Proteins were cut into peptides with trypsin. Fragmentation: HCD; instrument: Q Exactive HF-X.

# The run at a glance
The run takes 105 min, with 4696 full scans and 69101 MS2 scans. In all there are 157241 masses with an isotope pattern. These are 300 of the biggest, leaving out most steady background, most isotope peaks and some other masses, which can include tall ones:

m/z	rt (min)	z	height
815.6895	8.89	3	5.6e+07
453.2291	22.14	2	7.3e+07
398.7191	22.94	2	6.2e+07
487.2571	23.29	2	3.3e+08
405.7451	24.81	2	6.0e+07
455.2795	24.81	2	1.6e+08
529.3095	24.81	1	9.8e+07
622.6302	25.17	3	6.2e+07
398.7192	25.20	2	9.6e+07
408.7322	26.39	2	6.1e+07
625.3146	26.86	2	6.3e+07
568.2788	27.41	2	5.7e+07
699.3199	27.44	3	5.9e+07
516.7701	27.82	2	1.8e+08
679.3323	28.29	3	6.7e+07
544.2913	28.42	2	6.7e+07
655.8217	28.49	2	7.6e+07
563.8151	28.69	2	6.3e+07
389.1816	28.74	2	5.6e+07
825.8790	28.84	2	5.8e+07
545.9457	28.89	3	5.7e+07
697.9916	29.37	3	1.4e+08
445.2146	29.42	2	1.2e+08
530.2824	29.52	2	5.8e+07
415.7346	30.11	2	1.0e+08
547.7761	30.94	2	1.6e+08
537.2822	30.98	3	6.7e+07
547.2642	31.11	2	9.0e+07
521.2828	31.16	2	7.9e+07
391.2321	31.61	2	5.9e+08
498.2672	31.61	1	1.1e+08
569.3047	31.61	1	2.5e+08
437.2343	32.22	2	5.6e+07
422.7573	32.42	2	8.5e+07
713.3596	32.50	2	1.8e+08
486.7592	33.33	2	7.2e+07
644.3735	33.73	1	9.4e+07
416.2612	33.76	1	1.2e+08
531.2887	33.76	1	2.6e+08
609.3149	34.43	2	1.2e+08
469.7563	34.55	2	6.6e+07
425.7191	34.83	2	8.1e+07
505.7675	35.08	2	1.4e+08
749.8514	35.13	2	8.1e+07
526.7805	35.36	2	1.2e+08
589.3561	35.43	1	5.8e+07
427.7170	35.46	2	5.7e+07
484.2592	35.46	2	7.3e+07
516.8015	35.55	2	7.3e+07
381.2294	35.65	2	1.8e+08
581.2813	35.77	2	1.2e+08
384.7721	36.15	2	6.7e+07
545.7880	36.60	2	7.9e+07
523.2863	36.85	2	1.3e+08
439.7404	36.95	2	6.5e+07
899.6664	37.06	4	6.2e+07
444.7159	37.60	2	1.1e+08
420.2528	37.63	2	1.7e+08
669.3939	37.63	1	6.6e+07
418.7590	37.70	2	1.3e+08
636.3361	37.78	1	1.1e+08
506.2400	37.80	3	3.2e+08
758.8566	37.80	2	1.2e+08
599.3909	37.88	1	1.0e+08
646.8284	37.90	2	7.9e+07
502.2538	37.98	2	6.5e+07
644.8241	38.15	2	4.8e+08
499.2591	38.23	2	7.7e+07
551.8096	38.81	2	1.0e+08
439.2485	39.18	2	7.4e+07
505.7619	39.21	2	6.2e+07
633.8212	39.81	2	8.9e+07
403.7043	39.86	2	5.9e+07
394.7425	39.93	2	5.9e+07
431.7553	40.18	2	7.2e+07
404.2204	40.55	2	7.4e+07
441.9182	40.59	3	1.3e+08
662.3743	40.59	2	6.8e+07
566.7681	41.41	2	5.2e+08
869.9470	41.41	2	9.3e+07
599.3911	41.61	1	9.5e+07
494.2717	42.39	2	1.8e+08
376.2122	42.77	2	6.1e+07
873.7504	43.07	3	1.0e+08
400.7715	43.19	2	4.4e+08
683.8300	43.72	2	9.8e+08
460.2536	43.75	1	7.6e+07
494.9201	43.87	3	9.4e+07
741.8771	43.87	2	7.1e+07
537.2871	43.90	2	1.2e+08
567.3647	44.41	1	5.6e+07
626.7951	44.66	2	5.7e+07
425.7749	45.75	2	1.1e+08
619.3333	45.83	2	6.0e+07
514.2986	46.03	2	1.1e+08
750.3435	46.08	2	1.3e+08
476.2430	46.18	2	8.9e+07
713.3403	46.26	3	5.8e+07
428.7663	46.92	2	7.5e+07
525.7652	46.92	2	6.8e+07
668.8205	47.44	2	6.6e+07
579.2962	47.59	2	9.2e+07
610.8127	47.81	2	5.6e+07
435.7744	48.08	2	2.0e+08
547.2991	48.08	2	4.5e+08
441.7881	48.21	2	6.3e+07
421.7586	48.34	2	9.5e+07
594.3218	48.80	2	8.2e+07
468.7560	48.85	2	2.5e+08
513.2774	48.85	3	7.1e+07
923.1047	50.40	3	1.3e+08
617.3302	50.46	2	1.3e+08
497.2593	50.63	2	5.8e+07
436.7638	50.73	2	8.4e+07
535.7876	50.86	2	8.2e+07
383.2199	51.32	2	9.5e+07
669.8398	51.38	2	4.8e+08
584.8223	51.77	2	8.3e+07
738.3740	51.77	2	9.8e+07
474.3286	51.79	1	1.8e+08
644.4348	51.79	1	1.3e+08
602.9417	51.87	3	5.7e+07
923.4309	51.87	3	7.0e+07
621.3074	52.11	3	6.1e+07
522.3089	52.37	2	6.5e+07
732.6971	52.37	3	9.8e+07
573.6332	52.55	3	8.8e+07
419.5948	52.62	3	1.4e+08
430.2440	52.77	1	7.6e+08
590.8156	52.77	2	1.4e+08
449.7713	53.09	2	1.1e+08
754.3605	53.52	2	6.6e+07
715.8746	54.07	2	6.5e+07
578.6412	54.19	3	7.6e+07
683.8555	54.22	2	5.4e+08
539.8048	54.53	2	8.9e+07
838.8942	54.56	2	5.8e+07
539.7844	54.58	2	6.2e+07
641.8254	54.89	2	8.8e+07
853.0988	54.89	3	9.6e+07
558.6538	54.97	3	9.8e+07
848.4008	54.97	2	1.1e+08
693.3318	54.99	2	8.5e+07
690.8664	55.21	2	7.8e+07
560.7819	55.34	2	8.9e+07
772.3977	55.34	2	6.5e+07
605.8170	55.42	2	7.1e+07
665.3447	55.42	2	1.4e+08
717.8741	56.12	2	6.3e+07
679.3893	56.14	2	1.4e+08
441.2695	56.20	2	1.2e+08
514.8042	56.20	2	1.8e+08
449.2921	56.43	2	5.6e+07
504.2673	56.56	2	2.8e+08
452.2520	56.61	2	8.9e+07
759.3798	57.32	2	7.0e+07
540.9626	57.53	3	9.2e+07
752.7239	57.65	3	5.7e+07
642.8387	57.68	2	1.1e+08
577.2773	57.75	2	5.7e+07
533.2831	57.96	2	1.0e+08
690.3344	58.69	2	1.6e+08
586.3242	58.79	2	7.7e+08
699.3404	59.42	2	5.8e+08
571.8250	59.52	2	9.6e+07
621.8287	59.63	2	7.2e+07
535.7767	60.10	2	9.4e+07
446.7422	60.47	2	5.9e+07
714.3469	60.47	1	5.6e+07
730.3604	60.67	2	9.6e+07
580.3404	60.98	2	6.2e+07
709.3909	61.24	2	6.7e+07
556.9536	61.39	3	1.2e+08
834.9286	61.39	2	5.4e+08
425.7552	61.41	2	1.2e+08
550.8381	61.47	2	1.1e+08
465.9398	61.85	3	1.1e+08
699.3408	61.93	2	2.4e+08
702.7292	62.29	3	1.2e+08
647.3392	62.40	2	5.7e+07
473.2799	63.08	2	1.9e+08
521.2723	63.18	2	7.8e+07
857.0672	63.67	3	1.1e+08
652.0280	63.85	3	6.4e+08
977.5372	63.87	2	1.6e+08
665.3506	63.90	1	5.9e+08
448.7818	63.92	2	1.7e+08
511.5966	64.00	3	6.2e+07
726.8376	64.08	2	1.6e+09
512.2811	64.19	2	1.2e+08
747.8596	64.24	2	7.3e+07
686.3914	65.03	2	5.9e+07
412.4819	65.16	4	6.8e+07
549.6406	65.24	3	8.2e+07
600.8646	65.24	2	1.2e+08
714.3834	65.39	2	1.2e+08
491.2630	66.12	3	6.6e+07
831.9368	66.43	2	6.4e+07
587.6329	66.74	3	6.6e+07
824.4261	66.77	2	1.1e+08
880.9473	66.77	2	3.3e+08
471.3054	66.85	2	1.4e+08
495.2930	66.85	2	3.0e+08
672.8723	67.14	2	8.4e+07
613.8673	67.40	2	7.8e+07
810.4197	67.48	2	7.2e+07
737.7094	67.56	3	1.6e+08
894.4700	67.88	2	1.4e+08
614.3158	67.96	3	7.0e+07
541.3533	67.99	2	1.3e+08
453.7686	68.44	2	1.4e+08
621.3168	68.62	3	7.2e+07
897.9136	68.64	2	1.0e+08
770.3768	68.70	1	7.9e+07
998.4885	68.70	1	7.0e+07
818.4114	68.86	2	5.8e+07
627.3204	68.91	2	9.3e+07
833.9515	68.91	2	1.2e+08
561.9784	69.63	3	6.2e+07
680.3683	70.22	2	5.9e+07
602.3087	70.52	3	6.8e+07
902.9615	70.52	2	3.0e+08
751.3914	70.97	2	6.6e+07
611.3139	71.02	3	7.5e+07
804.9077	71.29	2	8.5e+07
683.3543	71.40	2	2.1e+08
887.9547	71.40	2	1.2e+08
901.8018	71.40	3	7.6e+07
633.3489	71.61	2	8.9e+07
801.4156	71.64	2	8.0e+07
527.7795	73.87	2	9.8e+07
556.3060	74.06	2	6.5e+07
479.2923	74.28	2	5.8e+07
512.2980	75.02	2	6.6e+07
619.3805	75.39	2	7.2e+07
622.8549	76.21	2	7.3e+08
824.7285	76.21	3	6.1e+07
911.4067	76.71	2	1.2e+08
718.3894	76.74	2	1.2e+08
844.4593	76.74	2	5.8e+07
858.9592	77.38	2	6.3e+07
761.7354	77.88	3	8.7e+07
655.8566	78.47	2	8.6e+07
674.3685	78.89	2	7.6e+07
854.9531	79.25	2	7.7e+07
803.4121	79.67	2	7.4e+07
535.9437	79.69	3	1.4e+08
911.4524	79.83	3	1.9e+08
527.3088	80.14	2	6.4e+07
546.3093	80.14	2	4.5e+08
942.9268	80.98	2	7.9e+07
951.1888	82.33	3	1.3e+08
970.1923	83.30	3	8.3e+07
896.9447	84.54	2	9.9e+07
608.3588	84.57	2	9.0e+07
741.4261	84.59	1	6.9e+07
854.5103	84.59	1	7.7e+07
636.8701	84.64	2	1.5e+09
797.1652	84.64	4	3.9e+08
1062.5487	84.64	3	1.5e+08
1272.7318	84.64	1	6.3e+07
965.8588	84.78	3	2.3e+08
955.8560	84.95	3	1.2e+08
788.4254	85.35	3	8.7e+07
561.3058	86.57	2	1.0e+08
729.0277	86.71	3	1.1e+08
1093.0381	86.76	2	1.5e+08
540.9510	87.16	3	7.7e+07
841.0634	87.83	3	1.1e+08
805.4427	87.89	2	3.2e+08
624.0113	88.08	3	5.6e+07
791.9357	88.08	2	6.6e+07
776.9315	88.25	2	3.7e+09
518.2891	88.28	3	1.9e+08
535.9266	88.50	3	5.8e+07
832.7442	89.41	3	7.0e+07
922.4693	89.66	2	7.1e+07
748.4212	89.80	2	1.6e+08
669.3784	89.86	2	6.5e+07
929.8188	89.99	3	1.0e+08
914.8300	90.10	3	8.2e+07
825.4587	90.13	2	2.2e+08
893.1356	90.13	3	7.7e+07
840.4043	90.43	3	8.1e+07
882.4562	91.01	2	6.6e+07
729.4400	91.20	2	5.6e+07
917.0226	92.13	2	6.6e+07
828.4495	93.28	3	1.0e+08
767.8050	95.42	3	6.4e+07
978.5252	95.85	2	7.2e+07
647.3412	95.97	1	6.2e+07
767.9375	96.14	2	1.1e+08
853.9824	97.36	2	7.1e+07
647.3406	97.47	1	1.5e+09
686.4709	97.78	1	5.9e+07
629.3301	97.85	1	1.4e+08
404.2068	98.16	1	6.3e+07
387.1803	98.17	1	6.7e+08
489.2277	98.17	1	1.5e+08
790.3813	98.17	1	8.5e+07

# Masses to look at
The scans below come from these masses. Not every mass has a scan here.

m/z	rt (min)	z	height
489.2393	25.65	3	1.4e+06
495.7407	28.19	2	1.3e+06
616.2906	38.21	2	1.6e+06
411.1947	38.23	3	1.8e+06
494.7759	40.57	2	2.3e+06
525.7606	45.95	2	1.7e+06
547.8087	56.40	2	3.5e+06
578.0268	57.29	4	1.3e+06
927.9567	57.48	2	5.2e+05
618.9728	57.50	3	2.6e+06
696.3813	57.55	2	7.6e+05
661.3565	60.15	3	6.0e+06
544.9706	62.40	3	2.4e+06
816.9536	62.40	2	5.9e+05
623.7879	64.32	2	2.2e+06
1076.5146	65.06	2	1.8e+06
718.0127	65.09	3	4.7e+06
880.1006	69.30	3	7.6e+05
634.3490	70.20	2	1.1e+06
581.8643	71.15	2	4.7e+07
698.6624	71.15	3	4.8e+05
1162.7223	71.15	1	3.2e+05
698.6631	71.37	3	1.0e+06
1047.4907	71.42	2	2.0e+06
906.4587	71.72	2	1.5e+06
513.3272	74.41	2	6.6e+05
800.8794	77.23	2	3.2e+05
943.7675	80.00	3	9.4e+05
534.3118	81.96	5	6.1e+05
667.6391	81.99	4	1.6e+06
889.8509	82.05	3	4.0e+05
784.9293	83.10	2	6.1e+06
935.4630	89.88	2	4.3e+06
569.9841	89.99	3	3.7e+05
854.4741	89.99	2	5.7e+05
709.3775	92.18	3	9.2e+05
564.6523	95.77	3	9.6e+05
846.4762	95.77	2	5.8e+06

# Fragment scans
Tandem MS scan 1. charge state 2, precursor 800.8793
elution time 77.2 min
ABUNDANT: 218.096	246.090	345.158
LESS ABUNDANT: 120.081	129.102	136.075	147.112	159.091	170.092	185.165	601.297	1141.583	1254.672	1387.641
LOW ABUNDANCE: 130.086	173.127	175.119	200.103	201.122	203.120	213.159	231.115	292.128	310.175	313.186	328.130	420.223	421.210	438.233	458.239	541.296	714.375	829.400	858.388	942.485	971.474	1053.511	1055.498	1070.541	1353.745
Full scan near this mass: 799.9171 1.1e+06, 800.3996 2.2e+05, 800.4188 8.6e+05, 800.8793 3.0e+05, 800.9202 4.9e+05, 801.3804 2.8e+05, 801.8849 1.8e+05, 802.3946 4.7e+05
Match: MVWEQEIYNNFK
Confidence: 0.90
Assigned peaks: y1 +K = 147.112, y8 = 1055.498, b2 +MV = 231.115, y1-H2O = 129.102, y1-NH3 = 130.086, a2 = 203.120, imm(F) = 120.081, imm(Y) = 136.075, imm(W) = 159.091
Likely interfering peptide: NMVIAQIDLYQYK (2+, m/z 799.92): b2 = 246.090, y2 = 310.175, b3 = 345.158, y3 = 438.233, y4 = 601.297, y9 = 1141.583, y10 = 1254.672, y11 = 1353.745

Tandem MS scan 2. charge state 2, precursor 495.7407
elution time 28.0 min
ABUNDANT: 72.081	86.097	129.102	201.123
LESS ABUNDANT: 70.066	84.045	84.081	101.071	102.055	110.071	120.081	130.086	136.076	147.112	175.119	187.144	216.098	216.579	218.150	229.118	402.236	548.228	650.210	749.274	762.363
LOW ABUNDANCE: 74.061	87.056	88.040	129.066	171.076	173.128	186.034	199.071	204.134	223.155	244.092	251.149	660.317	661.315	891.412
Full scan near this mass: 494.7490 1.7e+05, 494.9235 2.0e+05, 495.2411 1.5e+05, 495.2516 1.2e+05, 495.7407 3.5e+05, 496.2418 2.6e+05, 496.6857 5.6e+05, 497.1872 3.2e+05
Match: VETLEEDR
Confidence: 0.99
Assigned peaks: y1 +R = 175.119, y4 +EED = 548.228, y5 +L = 661.315, y6 +T = 762.363, y7 +E = 891.412, b2 +VE = 229.118, a2 = 201.123, imm(V) = 72.081, imm(T) = 74.061, imm(E-H2O) = 84.045, imm(L/I) = 86.097, imm(D) = 88.040, imm(E) = 102.055

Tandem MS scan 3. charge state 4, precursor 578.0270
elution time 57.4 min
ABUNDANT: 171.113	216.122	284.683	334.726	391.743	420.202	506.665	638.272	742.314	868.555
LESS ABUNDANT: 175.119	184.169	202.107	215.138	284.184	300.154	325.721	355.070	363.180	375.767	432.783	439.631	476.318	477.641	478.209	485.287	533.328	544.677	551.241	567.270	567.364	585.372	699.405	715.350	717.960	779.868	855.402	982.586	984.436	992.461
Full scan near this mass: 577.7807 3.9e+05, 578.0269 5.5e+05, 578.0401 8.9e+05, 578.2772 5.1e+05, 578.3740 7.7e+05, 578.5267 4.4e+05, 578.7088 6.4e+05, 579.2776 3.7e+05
Match: MAQHVPTLHPTSEELSMGGMR
Confidence: 0.90
Assigned peaks: y1 +R = 175.119, y3 +GM = 363.180, y4 +G = 420.202, y5 +M = 551.241, y6 +S = 638.272, b5 = 567.270, b13^2+ = 715.350, b14^2+ +E = 779.868

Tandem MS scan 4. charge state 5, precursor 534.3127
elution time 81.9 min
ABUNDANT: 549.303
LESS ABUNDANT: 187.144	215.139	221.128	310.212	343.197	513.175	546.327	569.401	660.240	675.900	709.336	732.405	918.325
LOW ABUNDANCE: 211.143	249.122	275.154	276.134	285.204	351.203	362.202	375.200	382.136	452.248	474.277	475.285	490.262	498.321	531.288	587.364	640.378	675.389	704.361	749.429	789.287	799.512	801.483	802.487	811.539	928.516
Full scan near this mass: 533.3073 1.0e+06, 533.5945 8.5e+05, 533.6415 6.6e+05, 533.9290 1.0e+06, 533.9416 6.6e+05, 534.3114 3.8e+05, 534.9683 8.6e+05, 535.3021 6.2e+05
Match: NELHNLLDKPQLSGIPVLVLGNKR
Confidence: 0.60
Runners-up: another sequence or form [0.40]
Assigned peaks: y4 = 474.277, y5 +L = 587.364, y7 +LV = 799.512, y9^2+ +PV = 498.321, y2-H2O = 285.204
Likely interfering peptide: TIQFVDWC(+57.02)PTGFK (3+, m/z 533.59): b2 = 215.139, b3 = 343.197, y3 = 351.203, y4 = 452.248, y5 = 549.303, b6 = 704.361, y6 = 709.336

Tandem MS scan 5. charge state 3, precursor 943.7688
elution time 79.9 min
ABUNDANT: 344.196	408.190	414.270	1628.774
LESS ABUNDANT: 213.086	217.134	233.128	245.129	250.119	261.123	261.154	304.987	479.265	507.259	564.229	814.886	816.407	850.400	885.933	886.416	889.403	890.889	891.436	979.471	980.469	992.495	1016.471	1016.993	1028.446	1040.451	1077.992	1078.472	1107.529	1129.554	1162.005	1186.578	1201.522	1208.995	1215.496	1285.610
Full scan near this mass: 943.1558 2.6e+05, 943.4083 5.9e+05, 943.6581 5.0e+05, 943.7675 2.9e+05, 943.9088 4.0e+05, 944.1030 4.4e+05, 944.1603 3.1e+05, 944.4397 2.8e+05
Match: YPFVMC(+57.02)NFAAPDMVGHTGQYEPAVK
Confidence: 0.90
Assigned peaks: y4 = 414.270, y9 = 992.495, y10 +H = 1129.554, y11 +G = 1186.578, y15 = 1628.774, y15^2+ = 814.886, y16^2+ +A = 850.400, y17^2+ +A = 885.933, y19^2+ +NF = 1016.471, y21^2+ +MC(+57.02) = 1162.005, y24^3+ +PFV = 889.403, b2 +YP = 261.123, b3 +F = 408.190, b4 +V = 507.259, b10 = 1201.522, a2 = 233.128, a4 = 479.265, int(PD) = 213.086, int(PF-CO) = 217.134, int(PF) = 245.129, int(PFV) = 344.196

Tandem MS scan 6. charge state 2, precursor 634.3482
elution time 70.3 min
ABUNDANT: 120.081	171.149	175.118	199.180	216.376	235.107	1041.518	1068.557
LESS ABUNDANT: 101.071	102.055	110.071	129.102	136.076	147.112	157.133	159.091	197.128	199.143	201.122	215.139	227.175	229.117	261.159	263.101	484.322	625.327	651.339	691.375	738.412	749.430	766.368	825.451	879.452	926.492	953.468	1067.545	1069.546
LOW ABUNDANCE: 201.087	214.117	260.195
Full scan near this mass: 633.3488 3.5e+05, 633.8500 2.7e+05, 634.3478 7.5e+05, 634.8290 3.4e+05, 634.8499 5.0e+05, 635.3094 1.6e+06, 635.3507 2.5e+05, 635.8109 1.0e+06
Match: LLDTSIFTTTR
Confidence: 0.99
Assigned peaks: y1 +R = 175.118, y5 = 625.327, y6 +I = 738.412, y7 +S = 825.451, y8 +T = 926.492, y9 +D = 1041.518, b2 +LL = 227.175, a2 = 199.180, imm(F) = 120.081

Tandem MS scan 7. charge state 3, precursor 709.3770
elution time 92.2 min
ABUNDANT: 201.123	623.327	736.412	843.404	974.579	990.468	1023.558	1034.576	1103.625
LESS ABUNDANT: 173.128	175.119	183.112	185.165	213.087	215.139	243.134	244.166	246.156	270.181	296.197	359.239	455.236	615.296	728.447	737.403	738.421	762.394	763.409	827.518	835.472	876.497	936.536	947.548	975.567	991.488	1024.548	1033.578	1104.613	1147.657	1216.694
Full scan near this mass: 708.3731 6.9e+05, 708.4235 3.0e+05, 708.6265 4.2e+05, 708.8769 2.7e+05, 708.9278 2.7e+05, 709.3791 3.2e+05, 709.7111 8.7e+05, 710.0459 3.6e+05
Match: DLKEELDFISTVINQHPK
Confidence: 0.99
Assigned peaks: y2 +PK = 244.166, y5 +NQH = 623.327, y6 +I = 736.412, y7 +V = 835.472, y8 +T = 936.536, y9 +S = 1023.558, b5 = 615.296, b7 +LD = 843.404, b8 +F = 990.468, a2 = 201.123

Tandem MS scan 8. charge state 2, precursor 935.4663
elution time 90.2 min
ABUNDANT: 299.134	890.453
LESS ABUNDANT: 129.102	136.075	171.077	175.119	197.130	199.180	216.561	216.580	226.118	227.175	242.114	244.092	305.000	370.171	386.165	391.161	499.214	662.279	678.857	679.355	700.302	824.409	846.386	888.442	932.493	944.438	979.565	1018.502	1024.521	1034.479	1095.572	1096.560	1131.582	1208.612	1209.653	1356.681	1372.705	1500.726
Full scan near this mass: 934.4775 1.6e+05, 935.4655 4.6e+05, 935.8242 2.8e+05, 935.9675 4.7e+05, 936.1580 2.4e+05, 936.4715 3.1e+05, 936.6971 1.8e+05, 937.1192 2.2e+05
Match: (+42.01)-AGAGAEYLASIFGTEKDK
Confidence: 0.99
Assigned peaks: y7 = 824.409, y9 +SI = 1024.521, y10 +A = 1095.572, b2 +(+42.01)-AG = 171.077, b3 +A = 242.114, b4 +G = 299.134, b5 +A = 370.171, b6 +E = 499.214, b7 +Y = 662.279, b9 +LA = 846.386, y1-H2O = 129.102, imm(Y) = 136.075

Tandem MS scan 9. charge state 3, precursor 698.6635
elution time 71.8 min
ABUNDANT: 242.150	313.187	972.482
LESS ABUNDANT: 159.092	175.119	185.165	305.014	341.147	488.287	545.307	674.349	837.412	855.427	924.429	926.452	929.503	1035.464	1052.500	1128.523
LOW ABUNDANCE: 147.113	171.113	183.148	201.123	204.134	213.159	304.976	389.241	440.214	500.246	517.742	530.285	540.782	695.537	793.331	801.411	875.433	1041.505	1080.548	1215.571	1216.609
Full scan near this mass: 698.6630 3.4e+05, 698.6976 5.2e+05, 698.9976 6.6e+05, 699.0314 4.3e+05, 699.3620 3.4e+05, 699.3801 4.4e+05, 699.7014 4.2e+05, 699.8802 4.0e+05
Match: VITASEDYSSGFYEGPPFK
Confidence: 0.99
Assigned peaks: y1 +K = 147.113, y4 +PPF = 488.287, y5 +G = 545.307, y6 +E = 674.349, y7 +Y = 837.412, y9 +GF = 1041.505, y10 +S = 1128.523, y11 +S = 1215.571, b2 +VI = 213.159, b10-H2O = 1035.464, a2 = 185.165

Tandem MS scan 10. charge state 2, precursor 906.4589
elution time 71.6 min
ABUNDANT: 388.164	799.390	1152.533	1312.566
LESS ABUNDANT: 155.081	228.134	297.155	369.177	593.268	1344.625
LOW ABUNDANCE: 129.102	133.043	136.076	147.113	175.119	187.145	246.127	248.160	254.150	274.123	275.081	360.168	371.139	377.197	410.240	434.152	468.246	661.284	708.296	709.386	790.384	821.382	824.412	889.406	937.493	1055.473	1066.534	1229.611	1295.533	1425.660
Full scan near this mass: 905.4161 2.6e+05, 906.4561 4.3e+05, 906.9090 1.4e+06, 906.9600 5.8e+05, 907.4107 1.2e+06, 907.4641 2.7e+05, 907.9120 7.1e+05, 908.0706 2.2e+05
Match: LTPGVDYELDLQGYTK
Confidence: 0.99
Assigned peaks: y1 +K = 147.113, y2 +T = 248.160, y4 +GY = 468.246, y6 +LQ = 709.386, y7 +D = 824.412, y8 +L = 937.493, y9 +E = 1066.534, y10 +Y = 1229.611, y11 +D = 1344.625, y14^2+ +PGV = 799.390, y1-H2O = 129.102, y14-H2O^2+ = 790.384, a2 = 187.145, int(PGV) = 254.150, int(PGVD) = 369.177, int(PGVDYE) = 661.284, imm(Y) = 136.076

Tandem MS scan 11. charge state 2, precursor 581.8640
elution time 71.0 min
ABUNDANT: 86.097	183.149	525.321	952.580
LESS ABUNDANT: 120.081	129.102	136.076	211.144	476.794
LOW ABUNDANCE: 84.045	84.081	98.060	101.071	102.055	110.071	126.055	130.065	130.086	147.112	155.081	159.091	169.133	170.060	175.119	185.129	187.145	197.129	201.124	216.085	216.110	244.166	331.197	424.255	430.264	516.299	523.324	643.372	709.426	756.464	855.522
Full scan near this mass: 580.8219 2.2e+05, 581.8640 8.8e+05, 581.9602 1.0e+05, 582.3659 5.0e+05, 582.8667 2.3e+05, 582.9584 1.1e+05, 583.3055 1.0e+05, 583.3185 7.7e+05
Match: LPPVLNVVSPK
Confidence: 0.99
Assigned peaks: y1 +K = 147.112, y2 +P = 244.166, y3 +S = 331.197, y4 +V = 430.264, y6 +NV = 643.372, y7 +L = 756.464, y8 +V = 855.522, y9 +P = 952.580, y9^2+ = 476.794, y10^2+ +P = 525.321, b2 +LP = 211.144, y1-H2O = 129.102, y1-NH3 = 130.086, a2 = 183.149, int(PV-CO) = 169.133, int(PV) = 197.129, int(PVLN) = 424.255, int(PVLNV) = 523.324, imm(K-NH3) = 84.081, imm(L/I) = 86.097

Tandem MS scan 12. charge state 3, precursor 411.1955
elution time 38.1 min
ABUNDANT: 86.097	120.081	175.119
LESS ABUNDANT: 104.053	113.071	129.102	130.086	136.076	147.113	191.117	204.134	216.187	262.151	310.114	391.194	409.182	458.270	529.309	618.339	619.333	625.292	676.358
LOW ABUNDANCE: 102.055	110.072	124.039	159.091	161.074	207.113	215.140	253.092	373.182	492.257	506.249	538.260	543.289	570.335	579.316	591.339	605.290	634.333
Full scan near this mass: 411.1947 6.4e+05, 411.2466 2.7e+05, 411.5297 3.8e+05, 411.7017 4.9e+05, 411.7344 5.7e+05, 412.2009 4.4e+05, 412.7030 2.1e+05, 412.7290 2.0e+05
Match: DHGVPTSFESR
Confidence: 0.99
Assigned peaks: y1 +R = 175.119, y2 +S = 262.151, y3 +E = 391.194, y4 +F = 538.260, y5 +S = 625.292, b2 +DH = 253.092, b3 +G = 310.114, b4 +V = 409.182, y3-H2O = 373.182, imm(E) = 102.055, imm(H) = 110.072, imm(F) = 120.081

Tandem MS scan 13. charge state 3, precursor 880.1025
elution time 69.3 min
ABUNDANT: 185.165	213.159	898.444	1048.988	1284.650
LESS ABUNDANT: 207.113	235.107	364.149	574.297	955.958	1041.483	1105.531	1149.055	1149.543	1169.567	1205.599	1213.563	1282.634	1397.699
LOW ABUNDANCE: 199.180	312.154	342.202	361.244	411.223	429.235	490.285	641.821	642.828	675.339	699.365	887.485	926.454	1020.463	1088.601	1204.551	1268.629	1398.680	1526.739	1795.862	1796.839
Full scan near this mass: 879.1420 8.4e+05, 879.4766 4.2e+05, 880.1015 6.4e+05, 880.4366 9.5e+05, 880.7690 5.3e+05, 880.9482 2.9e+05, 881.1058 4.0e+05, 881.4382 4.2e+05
Match: SEVRNISAWIQESWNM(+15.99)MSAILR selected as M+1
Confidence: 0.25
Runners-up: SEVRNISAWIQESWNMM(+15.99)SAILR selected as M+1 [0.15]; VIEIAAMSAVLAFNC(+57.02)GAGSRQDVMK [0.15]; another sequence or form [0.45]
Assigned peaks, taking the likeliest candidate: y15^2+ = 926.454, b6 = 699.365, b11 = 1284.650, b11^2+ = 642.828

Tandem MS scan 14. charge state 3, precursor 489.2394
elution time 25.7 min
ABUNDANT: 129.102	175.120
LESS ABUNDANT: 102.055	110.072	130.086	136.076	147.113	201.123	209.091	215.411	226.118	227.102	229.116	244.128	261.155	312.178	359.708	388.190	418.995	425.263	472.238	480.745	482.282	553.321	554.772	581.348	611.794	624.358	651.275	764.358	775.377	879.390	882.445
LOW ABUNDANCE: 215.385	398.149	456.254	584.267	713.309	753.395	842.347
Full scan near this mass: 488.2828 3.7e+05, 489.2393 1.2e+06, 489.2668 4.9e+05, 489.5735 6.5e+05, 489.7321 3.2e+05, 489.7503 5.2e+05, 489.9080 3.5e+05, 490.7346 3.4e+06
Match: DKGGPEEEAQIHR
Confidence: 0.98
Assigned peaks: y1 +R = 175.120, y2 +H = 312.178, y3 +I = 425.263, y4 +Q = 553.321, y5 +A = 624.358, y6 +E = 753.395, y7 +E = 882.445, y9^2+ +PE = 554.772, y11^2+ +GG = 611.794, b2 +DK = 244.128, b6 = 584.267, b7 +E = 713.309, b8 +E = 842.347, b2-H2O = 226.118, b2-NH3 = 227.102, imm(E) = 102.055, imm(H) = 110.072

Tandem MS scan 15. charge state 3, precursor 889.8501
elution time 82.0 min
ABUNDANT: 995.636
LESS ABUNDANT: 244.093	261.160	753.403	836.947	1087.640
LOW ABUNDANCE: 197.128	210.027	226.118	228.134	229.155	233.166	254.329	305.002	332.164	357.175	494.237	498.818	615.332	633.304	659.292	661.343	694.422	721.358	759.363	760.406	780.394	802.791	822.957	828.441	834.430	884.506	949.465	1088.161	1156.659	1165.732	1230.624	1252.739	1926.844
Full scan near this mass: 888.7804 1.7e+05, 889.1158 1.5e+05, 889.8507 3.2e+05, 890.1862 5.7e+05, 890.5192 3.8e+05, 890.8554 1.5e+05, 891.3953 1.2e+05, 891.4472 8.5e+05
Match: NELHNLLDKPQLSGIPVLVLGNKR
Confidence: 0.90
Assigned peaks: y9 = 995.636, y11 +GI = 1165.732, y20^2+ = 1087.640, b2 +NE = 244.093, b3 +L = 357.175, b4 +H = 494.237, b6 +NL = 721.358, b7 +L = 834.430, b8 +D = 949.465, b14^2+ = 780.394, b15^2+ +I = 836.947, b15-NH3^2+ = 828.441, int(PV) = 197.128, int(PQ) = 226.118, int(NL) = 228.134

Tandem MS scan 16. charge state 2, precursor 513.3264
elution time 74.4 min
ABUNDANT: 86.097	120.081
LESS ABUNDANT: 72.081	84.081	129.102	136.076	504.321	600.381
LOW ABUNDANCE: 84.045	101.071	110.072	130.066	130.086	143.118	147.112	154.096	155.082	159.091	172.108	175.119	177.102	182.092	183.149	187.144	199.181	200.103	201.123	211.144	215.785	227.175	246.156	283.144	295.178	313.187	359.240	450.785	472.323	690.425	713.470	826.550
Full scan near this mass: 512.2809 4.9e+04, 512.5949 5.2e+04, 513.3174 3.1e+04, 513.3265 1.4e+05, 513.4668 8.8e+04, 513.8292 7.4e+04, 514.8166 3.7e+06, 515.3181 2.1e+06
Match: QALIQLLAR
Confidence: 0.99
Assigned peaks: y1 +R = 175.119, y2 +A = 246.156, y3 +L = 359.240, y4 +L = 472.323, y5 +Q = 600.381, y6 +I = 713.470, y7 +L = 826.550, b2 +QA = 200.103, b3 +L = 313.187, b2-H2O = 182.092, b3-H2O = 295.178, a1 = 101.071, a2 = 172.108, parent-H2O^2+ = 504.321, int(LI-CO) = 199.181, int(LI) = 227.175, imm(Q-NH3) = 84.045, imm(L/I) = 86.097

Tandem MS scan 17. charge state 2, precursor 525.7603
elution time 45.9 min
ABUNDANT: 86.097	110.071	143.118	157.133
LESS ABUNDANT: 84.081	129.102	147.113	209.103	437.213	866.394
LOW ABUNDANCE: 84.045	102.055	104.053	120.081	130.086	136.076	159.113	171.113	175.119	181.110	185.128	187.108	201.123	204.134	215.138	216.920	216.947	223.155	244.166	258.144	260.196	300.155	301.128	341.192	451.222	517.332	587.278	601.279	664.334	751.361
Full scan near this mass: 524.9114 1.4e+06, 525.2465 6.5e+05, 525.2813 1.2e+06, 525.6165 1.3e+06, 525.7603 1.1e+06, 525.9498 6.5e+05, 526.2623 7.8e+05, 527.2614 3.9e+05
Match: ALDSSMDAIK
Confidence: 0.99
Assigned peaks: y1 +K = 147.113, y2 +I = 260.196, y6 = 664.334, y7 +S = 751.361, y8 +D = 866.394, b2 +AL = 185.128, b3 +D = 300.155, y1-H2O = 129.102, y1-NH3 = 130.086, a2 = 157.133, imm(K-NH3) = 84.081, imm(L/I) = 86.097, imm(M) = 104.053

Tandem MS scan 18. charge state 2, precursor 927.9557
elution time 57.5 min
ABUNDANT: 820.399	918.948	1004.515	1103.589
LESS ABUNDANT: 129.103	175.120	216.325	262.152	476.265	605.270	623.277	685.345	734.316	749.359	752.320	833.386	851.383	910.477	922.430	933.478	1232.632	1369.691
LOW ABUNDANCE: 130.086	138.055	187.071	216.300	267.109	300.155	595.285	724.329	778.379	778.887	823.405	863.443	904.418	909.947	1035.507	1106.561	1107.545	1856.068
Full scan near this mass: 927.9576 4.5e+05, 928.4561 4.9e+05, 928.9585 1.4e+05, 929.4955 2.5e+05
Match: EGIGEHEVALAGTDAMVR
Confidence: 0.99
Assigned peaks: y1 +R = 175.120, y4 +AMV = 476.265, y7 +GTD = 749.359, y8 +A = 820.399, y9 +L = 933.478, y10 +A = 1004.515, y11 +V = 1103.589, y12 +E = 1232.632, y13 +H = 1369.691, y13^2+ = 685.345, y15^2+ +GE = 778.379, y17^2+ +GI = 863.443, b2 +EG = 187.071, b3 +I = 300.155, b6 +GEH = 623.277, b7 +E = 752.320, b8 +V = 851.383, b9 +A = 922.430, b10 +L = 1035.507, b11 +A = 1106.561, b6-H2O = 605.270, b7-H2O = 734.316, b8-H2O = 833.386, b9-H2O = 904.418, a6 = 595.285, a7 = 724.329, parent-H2O^2+ = 918.948, int(EH) = 267.109, y15^2+ M+1 = 778.887

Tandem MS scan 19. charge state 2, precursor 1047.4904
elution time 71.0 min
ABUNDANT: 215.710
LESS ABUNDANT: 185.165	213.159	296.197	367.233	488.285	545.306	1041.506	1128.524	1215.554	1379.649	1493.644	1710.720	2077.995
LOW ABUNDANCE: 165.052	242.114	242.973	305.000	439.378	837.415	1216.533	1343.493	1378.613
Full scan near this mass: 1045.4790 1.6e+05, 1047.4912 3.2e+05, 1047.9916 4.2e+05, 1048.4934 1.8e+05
Same neutral mass as scan 9, at another charge. The peaks in common include that scan's b2, y4, y5, y7, y9, y10 and y11.
Match: VITASEDYSSGFYEGPPFK
Confidence: 0.99
Assigned peaks: y4 = 488.285, y5 +G = 545.306, y7 +YE = 837.415, y9 +GF = 1041.506, y10 +S = 1128.524, y11 +S = 1215.554, y12 +Y = 1378.613, y13 +D = 1493.644, b2 +VI = 213.159, b3-H2O = 296.197, b4-H2O = 367.233, a2 = 185.165

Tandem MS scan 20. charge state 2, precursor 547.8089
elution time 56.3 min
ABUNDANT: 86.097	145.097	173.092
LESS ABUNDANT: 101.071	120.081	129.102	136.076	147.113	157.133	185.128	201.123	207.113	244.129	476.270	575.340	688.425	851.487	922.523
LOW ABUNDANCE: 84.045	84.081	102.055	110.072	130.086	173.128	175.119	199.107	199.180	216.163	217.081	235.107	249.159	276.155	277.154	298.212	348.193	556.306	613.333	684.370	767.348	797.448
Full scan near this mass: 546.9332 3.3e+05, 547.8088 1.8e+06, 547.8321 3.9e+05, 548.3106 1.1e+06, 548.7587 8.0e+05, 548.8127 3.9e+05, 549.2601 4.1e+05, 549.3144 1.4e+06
Match: TAAYIVSLEK
Confidence: 0.99
Assigned peaks: y1 +K = 147.113, y2 +E = 276.155, y4 +SL = 476.270, y5 +V = 575.340, y6 +I = 688.425, y7 +Y = 851.487, y8 +A = 922.523, b2 +TA = 173.092, b3 +A = 244.129, y1-H2O = 129.102, y1-NH3 = 130.086, a2 = 145.097, int(SL-CO) = 173.128, int(SL) = 201.123, int(AY-CO) = 207.113, int(AY) = 235.107, int(YI-CO) = 249.159, int(YI) = 277.154, int(AYI) = 348.193, imm(E-H2O) = 84.045, imm(K-NH3) = 84.081, imm(L/I) = 86.097, imm(E) = 102.055, imm(Y) = 136.076

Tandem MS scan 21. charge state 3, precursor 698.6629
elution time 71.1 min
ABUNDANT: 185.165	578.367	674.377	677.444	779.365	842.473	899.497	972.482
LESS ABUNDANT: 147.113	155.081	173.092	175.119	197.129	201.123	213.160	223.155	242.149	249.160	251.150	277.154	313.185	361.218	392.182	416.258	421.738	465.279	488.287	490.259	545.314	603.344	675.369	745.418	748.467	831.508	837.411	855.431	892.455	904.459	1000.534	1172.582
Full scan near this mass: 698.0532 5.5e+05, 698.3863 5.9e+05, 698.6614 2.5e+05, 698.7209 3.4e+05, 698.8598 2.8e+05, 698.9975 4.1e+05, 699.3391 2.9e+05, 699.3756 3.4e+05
The same neutral mass as scan 19, at another charge and at about the same time. The peaks in common include scan 19's b2, y4 and y7.
Match: VITASEDYSSGFYEGPPFK
Confidence: 0.90
Assigned peaks: y1 +K = 147.113, y4 +PPF = 488.287, y7 +YEG = 837.411, b2 +VI = 213.160, y2-NH3 = 277.154, a2 = 185.165

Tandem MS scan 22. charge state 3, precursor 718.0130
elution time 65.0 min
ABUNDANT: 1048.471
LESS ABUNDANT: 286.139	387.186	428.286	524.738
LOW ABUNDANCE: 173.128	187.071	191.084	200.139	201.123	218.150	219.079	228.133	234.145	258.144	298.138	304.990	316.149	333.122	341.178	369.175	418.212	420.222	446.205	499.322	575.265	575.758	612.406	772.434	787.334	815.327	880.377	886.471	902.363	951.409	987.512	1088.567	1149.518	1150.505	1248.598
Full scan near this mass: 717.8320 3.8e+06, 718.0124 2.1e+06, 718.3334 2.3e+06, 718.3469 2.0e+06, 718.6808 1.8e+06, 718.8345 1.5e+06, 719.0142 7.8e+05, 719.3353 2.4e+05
Match: TMNVVSNASC(+57.02)TTNC(+57.02)LAPIAK
Confidence: 0.99
Assigned peaks: y2 +AK = 218.150, y4 +PI = 428.286, y5 +A = 499.322, y6 +L = 612.406, y7 +C(+57.02) = 772.434, y8 +N = 886.471, y9 +T = 987.512, y10 +T = 1088.567, y11 +C(+57.02) = 1248.598, b4 = 446.205, y2-H2O = 200.139, y2-NH3 = 201.123, a4 = 418.212

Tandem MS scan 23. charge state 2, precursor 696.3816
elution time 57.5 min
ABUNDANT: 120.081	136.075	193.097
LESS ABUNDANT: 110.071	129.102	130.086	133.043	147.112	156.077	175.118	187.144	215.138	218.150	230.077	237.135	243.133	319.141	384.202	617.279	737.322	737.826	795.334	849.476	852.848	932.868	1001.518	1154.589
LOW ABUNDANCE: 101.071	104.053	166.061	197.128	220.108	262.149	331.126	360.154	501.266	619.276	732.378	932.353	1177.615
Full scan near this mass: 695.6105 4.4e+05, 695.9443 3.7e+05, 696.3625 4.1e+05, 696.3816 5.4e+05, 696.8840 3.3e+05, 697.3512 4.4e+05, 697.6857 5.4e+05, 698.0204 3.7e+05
Match: LTNDVQNLYLAK
Confidence: 0.90
Assigned peaks: y1 +K = 147.112, y2 +A = 218.150, y7 = 849.476, y10 +NDV = 1177.615, b2 +LT = 215.138, y1-H2O = 129.102, y1-NH3 = 130.086, b2-H2O = 197.128, a2 = 187.144, int(TND) = 331.126, imm(Q) = 101.071, imm(Y) = 136.075

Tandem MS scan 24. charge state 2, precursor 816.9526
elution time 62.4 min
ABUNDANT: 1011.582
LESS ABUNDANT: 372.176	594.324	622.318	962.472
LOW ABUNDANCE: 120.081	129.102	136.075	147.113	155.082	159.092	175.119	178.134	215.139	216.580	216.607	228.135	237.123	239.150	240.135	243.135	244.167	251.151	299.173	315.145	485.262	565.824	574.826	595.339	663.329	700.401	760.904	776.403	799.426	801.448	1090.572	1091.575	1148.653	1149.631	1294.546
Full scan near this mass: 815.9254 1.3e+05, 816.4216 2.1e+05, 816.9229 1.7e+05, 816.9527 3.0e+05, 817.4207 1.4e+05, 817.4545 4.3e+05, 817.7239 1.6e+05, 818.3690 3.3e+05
Match: IEQ(+0.98)LHPLTPEVISR
Confidence: 0.99
Assigned peaks: y1 +R = 175.119, y6 = 700.401, y7 +T = 801.448, y9 +PL = 1011.582, y10 +H = 1148.653, y10^2+ = 574.826, b2 +IE = 243.135, b3 +Q(+0.98) = 372.176, b4 +L = 485.262, b5 +H = 622.318, y10-H2O^2+ = 565.824, a2 = 215.139, a5 = 594.324, int(LH) = 251.151

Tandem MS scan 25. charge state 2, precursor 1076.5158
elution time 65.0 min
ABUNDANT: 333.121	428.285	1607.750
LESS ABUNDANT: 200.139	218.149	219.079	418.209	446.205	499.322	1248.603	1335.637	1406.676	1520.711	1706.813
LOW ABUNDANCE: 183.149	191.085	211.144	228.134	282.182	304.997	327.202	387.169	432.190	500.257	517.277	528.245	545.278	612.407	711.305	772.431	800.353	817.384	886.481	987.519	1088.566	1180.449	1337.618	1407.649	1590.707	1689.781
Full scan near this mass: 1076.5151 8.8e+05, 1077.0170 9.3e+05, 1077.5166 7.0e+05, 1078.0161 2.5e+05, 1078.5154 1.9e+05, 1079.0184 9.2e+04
Same neutral mass as scan 22, at another charge and at about the same time. Recurring here: that scan's y4, y5, y6, y7, y8, y9, y10 and y11.
Match: TMNVVSNASC(+57.02)TTNC(+57.02)LAPIAK
Confidence: 0.99
Assigned peaks: y2 +AK = 218.149, y4 +PI = 428.285, y5 +A = 499.322, y6 +L = 612.407, y7 +C(+57.02) = 772.431, y8 +N = 886.481, y9 +T = 987.519, y10 +T = 1088.566, y11 +C(+57.02) = 1248.603, y12 +S = 1335.637, y13 +A = 1406.676, y14 +N = 1520.711, y15 +S = 1607.750, y16 +V = 1706.813, b4 = 446.205, b5 +V = 545.278, b8 +SNA = 817.384, y2-H2O = 200.139, y15-NH3 = 1590.707, y16-NH3 = 1689.781, b5-NH3 = 528.245, b8-NH3 = 800.353, a4 = 418.209, a5 = 517.277, int(PI-CO) = 183.149, int(PI) = 211.144, int(LAP) = 282.182

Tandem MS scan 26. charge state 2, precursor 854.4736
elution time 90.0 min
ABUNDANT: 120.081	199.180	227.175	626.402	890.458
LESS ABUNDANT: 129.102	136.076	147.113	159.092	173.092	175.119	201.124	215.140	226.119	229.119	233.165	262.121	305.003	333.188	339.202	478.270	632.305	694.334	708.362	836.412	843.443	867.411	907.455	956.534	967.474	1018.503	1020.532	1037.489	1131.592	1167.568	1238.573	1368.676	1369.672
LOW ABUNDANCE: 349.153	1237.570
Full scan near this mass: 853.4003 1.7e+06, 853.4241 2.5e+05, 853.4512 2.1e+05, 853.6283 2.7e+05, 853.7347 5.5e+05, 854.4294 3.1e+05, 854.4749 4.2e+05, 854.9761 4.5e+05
Match: ILLSNFLAQTEALM(+15.99)K
Confidence: 0.99
Assigned peaks: y1 +K = 147.113, y4 +ALM(+15.99) = 478.270, y6 +TE = 708.362, y7 +Q = 836.412, y8 +A = 907.455, y9 +L = 1020.532, y12 +SNF = 1368.676, b2 +IL = 227.175, y1-H2O = 129.102, y9-CH4SO = 956.534, a2 = 199.180, int(SNF) = 349.153, imm(F) = 120.081, y12 M+1 = 1369.672

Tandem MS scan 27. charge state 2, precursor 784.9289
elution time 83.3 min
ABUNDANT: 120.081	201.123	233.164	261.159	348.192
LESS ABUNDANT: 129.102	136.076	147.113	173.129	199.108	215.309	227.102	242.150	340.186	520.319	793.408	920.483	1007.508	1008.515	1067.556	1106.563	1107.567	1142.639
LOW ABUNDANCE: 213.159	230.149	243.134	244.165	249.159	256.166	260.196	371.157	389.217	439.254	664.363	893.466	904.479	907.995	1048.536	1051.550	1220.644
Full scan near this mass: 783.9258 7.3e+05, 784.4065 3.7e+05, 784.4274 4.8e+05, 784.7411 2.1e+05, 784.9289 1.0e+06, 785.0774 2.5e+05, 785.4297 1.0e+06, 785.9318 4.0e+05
Match: SLFIVDVPSGELYK selected as M+2
Confidence: 0.90
Assigned peaks: y1 +K = 147.113, y7 = 793.408, y9 +DV = 1007.508, y10 +V = 1106.563, b2 +SL = 201.123, b3 +F = 348.192, y1-H2O = 129.102, a2 = 173.129, int(PSGE) = 371.157, imm(F) = 120.081, imm(Y) = 136.076, y9 M+1 = 1008.515, y10 M+1 = 1107.567

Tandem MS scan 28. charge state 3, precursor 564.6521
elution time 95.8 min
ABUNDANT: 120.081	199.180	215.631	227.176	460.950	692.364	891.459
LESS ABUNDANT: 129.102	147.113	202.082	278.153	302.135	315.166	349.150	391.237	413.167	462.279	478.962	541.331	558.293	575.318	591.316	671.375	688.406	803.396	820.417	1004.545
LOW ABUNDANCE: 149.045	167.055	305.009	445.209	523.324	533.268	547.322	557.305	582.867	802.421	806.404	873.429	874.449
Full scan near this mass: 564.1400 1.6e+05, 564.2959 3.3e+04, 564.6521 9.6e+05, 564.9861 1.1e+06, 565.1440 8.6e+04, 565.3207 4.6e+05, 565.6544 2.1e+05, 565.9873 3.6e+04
Compared with scan 26, the neutral mass is about 16.00 Da lighter. The peaks in common include that scan's b2 and y1. Moved by the same mass: that scan's y6 to 692.364, y7 to 820.417, y8 to 891.459, y9 to 1004.545.
Match: ILLSNFLAQTEALMK
Confidence: 0.99
Assigned peaks: y1 +K = 147.113, y2 +M = 278.153, y3 +L = 391.237, y5 +EA = 591.316, y6 +T = 692.364, y7 +Q = 820.417, y8 +A = 891.459, y9 +L = 1004.545, b2 +IL = 227.176, b5 +LSN = 541.331, b6 +F = 688.406, y1-H2O = 129.102, y7-NH3 = 803.396, b5-H2O = 523.324, b6-NH3 = 671.375, a2 = 199.180, int(SN) = 202.082, int(TEA) = 302.135, int(LSN) = 315.166, int(SNF) = 349.150, int(EALM) = 445.209, imm(F) = 120.081

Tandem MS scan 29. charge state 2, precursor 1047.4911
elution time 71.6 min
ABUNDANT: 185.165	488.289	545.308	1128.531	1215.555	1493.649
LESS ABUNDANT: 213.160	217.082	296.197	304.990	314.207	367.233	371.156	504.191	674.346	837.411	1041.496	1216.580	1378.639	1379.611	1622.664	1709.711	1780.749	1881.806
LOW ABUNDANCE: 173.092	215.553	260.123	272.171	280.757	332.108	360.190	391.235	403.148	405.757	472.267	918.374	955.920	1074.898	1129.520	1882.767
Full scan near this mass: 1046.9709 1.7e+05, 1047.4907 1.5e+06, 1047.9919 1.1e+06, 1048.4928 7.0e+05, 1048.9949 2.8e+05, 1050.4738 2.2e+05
Same neutral mass as scan 21, in a different charge state. The peaks in common include that scan's b2, y4 and y7.
Match: VITASEDYSSGFYEGPPFK
Confidence: 0.99
Assigned peaks: y3 +PFK = 391.235, y4 +P = 488.289, y5 +G = 545.308, y6 +E = 674.346, y7 +Y = 837.411, y9 +GF = 1041.496, y10 +S = 1128.531, y11 +S = 1215.555, y12 +Y = 1378.639, y13 +D = 1493.649, y15 +SE = 1709.711, y16 +A = 1780.749, y17 +T = 1881.806, b2 +VI = 213.160, b3 +T = 314.207, b3-H2O = 296.197, b4-H2O = 367.233, a2 = 185.165, int(TA) = 173.092, int(SE) = 217.082, int(TAS) = 260.123, int(SED) = 332.108

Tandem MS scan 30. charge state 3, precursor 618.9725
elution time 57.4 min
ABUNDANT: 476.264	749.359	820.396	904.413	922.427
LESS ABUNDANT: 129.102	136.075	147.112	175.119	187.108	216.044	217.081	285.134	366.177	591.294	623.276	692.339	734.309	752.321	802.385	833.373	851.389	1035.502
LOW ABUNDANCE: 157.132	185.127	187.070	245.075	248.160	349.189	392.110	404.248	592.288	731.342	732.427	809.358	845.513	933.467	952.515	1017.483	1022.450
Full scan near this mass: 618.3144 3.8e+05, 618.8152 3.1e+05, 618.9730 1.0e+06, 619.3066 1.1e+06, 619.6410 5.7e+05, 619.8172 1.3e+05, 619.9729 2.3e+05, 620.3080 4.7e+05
The same neutral mass as scan 18, at another charge and at about the same time. Shared peaks include scan 18's b7, b8, b9, b10, y1, y4, y7 and y8.
Match: EGIGEHEVALAGTDAMVR
Confidence: 0.99
Assigned peaks: y1 +R = 175.119, y4 +AMV = 476.264, y5 +D = 591.294, y6 +T = 692.339, y7 +G = 749.359, y8 +A = 820.396, b2 +EG = 187.070, b6 = 623.276, b7 +E = 752.321, b8 +V = 851.389, b9 +A = 922.427, b10 +L = 1035.502, y7-H2O^2+ = 366.177, y8-H2O = 802.385, b7-H2O = 734.309, b8-H2O = 833.373, b9-H2O = 904.413, int(AL-CO) = 157.132, int(AL) = 185.127, int(TD) = 217.081

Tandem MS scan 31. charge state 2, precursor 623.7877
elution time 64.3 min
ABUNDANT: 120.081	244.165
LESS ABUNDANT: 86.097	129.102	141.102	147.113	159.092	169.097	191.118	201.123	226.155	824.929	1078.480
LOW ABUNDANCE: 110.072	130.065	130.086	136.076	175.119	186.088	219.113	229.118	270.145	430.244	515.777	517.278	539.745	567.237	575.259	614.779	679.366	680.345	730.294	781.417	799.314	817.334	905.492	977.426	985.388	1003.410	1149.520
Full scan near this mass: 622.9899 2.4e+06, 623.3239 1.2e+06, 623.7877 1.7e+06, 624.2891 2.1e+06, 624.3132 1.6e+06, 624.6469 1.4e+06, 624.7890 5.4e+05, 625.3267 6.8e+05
Match: PATC(+57.02)HYSWPK
Confidence: 0.99
Assigned peaks: y1 +K = 147.113, y2 +P = 244.165, y3 +W = 430.244, y4 +S = 517.278, y5 +Y = 680.345, y7 +C(+57.02)H = 977.426, y8 +T = 1078.480, y8^2+ = 539.745, y9 +A = 1149.520, y9^2+ = 575.259, b2 +PA = 169.097, b3 +T = 270.145, b5 +C(+57.02)H = 567.237, b6 +Y = 730.294, b7 +S = 817.334, b8 +W = 1003.410, y1-H2O = 129.102, y1-NH3 = 130.086, y2-H2O = 226.155, b7-H2O = 799.314, b8-H2O = 985.388, a2 = 141.102, parent-H2O^2+ = 614.779, imm(H) = 110.072, imm(Y) = 136.076, imm(W) = 159.092

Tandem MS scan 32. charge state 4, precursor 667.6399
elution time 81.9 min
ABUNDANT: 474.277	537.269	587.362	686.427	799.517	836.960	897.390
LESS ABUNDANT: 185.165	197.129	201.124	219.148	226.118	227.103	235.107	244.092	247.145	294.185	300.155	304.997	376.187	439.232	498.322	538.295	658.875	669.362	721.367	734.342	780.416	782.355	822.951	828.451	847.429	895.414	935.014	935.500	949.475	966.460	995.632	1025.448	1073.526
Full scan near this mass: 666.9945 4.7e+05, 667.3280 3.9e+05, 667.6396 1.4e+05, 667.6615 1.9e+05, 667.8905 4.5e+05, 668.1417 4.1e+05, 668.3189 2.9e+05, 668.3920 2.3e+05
Same neutral mass as scan 15, at another charge and at about the same time. Shared peaks include that scan's b2, b6, b8, b15^2+ and y9.
Match: NELHNLLDKPQLSGIPVLVLGNKR
Confidence: 0.90
Assigned peaks: y4 = 474.277, y5 +L = 587.362, y5^2+ = 294.185, y6 +V = 686.427, y7 +L = 799.517, y9 +PV = 995.632, y9^2+ = 498.322, b2 +NE = 244.092, b6 = 721.367, b8 +LD = 949.475, b14^2+ = 780.416, b15^2+ +I = 836.960, b17^2+ +PV = 935.014, b15-NH3^2+ = 828.451, int(PV) = 197.129, int(LS) = 201.124, int(PQ) = 226.118

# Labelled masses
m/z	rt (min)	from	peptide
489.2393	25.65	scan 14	DKGGPEEEAQIHR
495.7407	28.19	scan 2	VETLEEDR
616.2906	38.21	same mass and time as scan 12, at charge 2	DHGVPTSFESR
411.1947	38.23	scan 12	DHGVPTSFESR
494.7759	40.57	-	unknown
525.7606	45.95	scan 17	ALDSSMDAIK
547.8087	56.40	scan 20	TAAYIVSLEK
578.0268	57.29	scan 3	MAQHVPTLHPTSEELSMGGMR
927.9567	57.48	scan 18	EGIGEHEVALAGTDAMVR
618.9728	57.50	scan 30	EGIGEHEVALAGTDAMVR
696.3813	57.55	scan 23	LTNDVQNLYLAK
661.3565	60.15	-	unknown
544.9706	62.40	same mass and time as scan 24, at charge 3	IEQ(+0.98)LHPLTPEVISR
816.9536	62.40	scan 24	IEQ(+0.98)LHPLTPEVISR
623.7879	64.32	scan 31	PATC(+57.02)HYSWPK
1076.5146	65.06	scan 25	TMNVVSNASC(+57.02)TTNC(+57.02)LAPIAK
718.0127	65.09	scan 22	TMNVVSNASC(+57.02)TTNC(+57.02)LAPIAK
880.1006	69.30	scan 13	SEVRNISAWIQESWNM(+15.99)MSAILR selected as M+1 (only a guess)
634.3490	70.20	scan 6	LLDTSIFTTTR
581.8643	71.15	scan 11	LPPVLNVVSPK
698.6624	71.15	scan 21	VITASEDYSSGFYEGPPFK
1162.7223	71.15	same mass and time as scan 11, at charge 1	LPPVLNVVSPK
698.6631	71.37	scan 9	VITASEDYSSGFYEGPPFK
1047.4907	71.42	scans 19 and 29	VITASEDYSSGFYEGPPFK
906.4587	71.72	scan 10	LTPGVDYELDLQGYTK
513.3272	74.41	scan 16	QALIQLLAR
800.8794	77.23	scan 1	MVWEQEIYNNFK
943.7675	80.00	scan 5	YPFVMC(+57.02)NFAAPDMVGHTGQYEPAVK
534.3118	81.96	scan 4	NELHNLLDKPQLSGIPVLVLGNKR (uncertain)
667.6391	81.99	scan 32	NELHNLLDKPQLSGIPVLVLGNKR
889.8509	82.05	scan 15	NELHNLLDKPQLSGIPVLVLGNKR
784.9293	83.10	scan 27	SLFIVDVPSGELYK selected as M+2
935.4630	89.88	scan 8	(+42.01)-AGAGAEYLASIFGTEKDK
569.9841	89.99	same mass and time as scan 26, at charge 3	ILLSNFLAQTEALM(+15.99)K
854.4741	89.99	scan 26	ILLSNFLAQTEALM(+15.99)K
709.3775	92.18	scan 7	DLKEELDFISTVINQHPK
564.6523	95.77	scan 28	ILLSNFLAQTEALMK
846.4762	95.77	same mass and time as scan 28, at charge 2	ILLSNFLAQTEALMK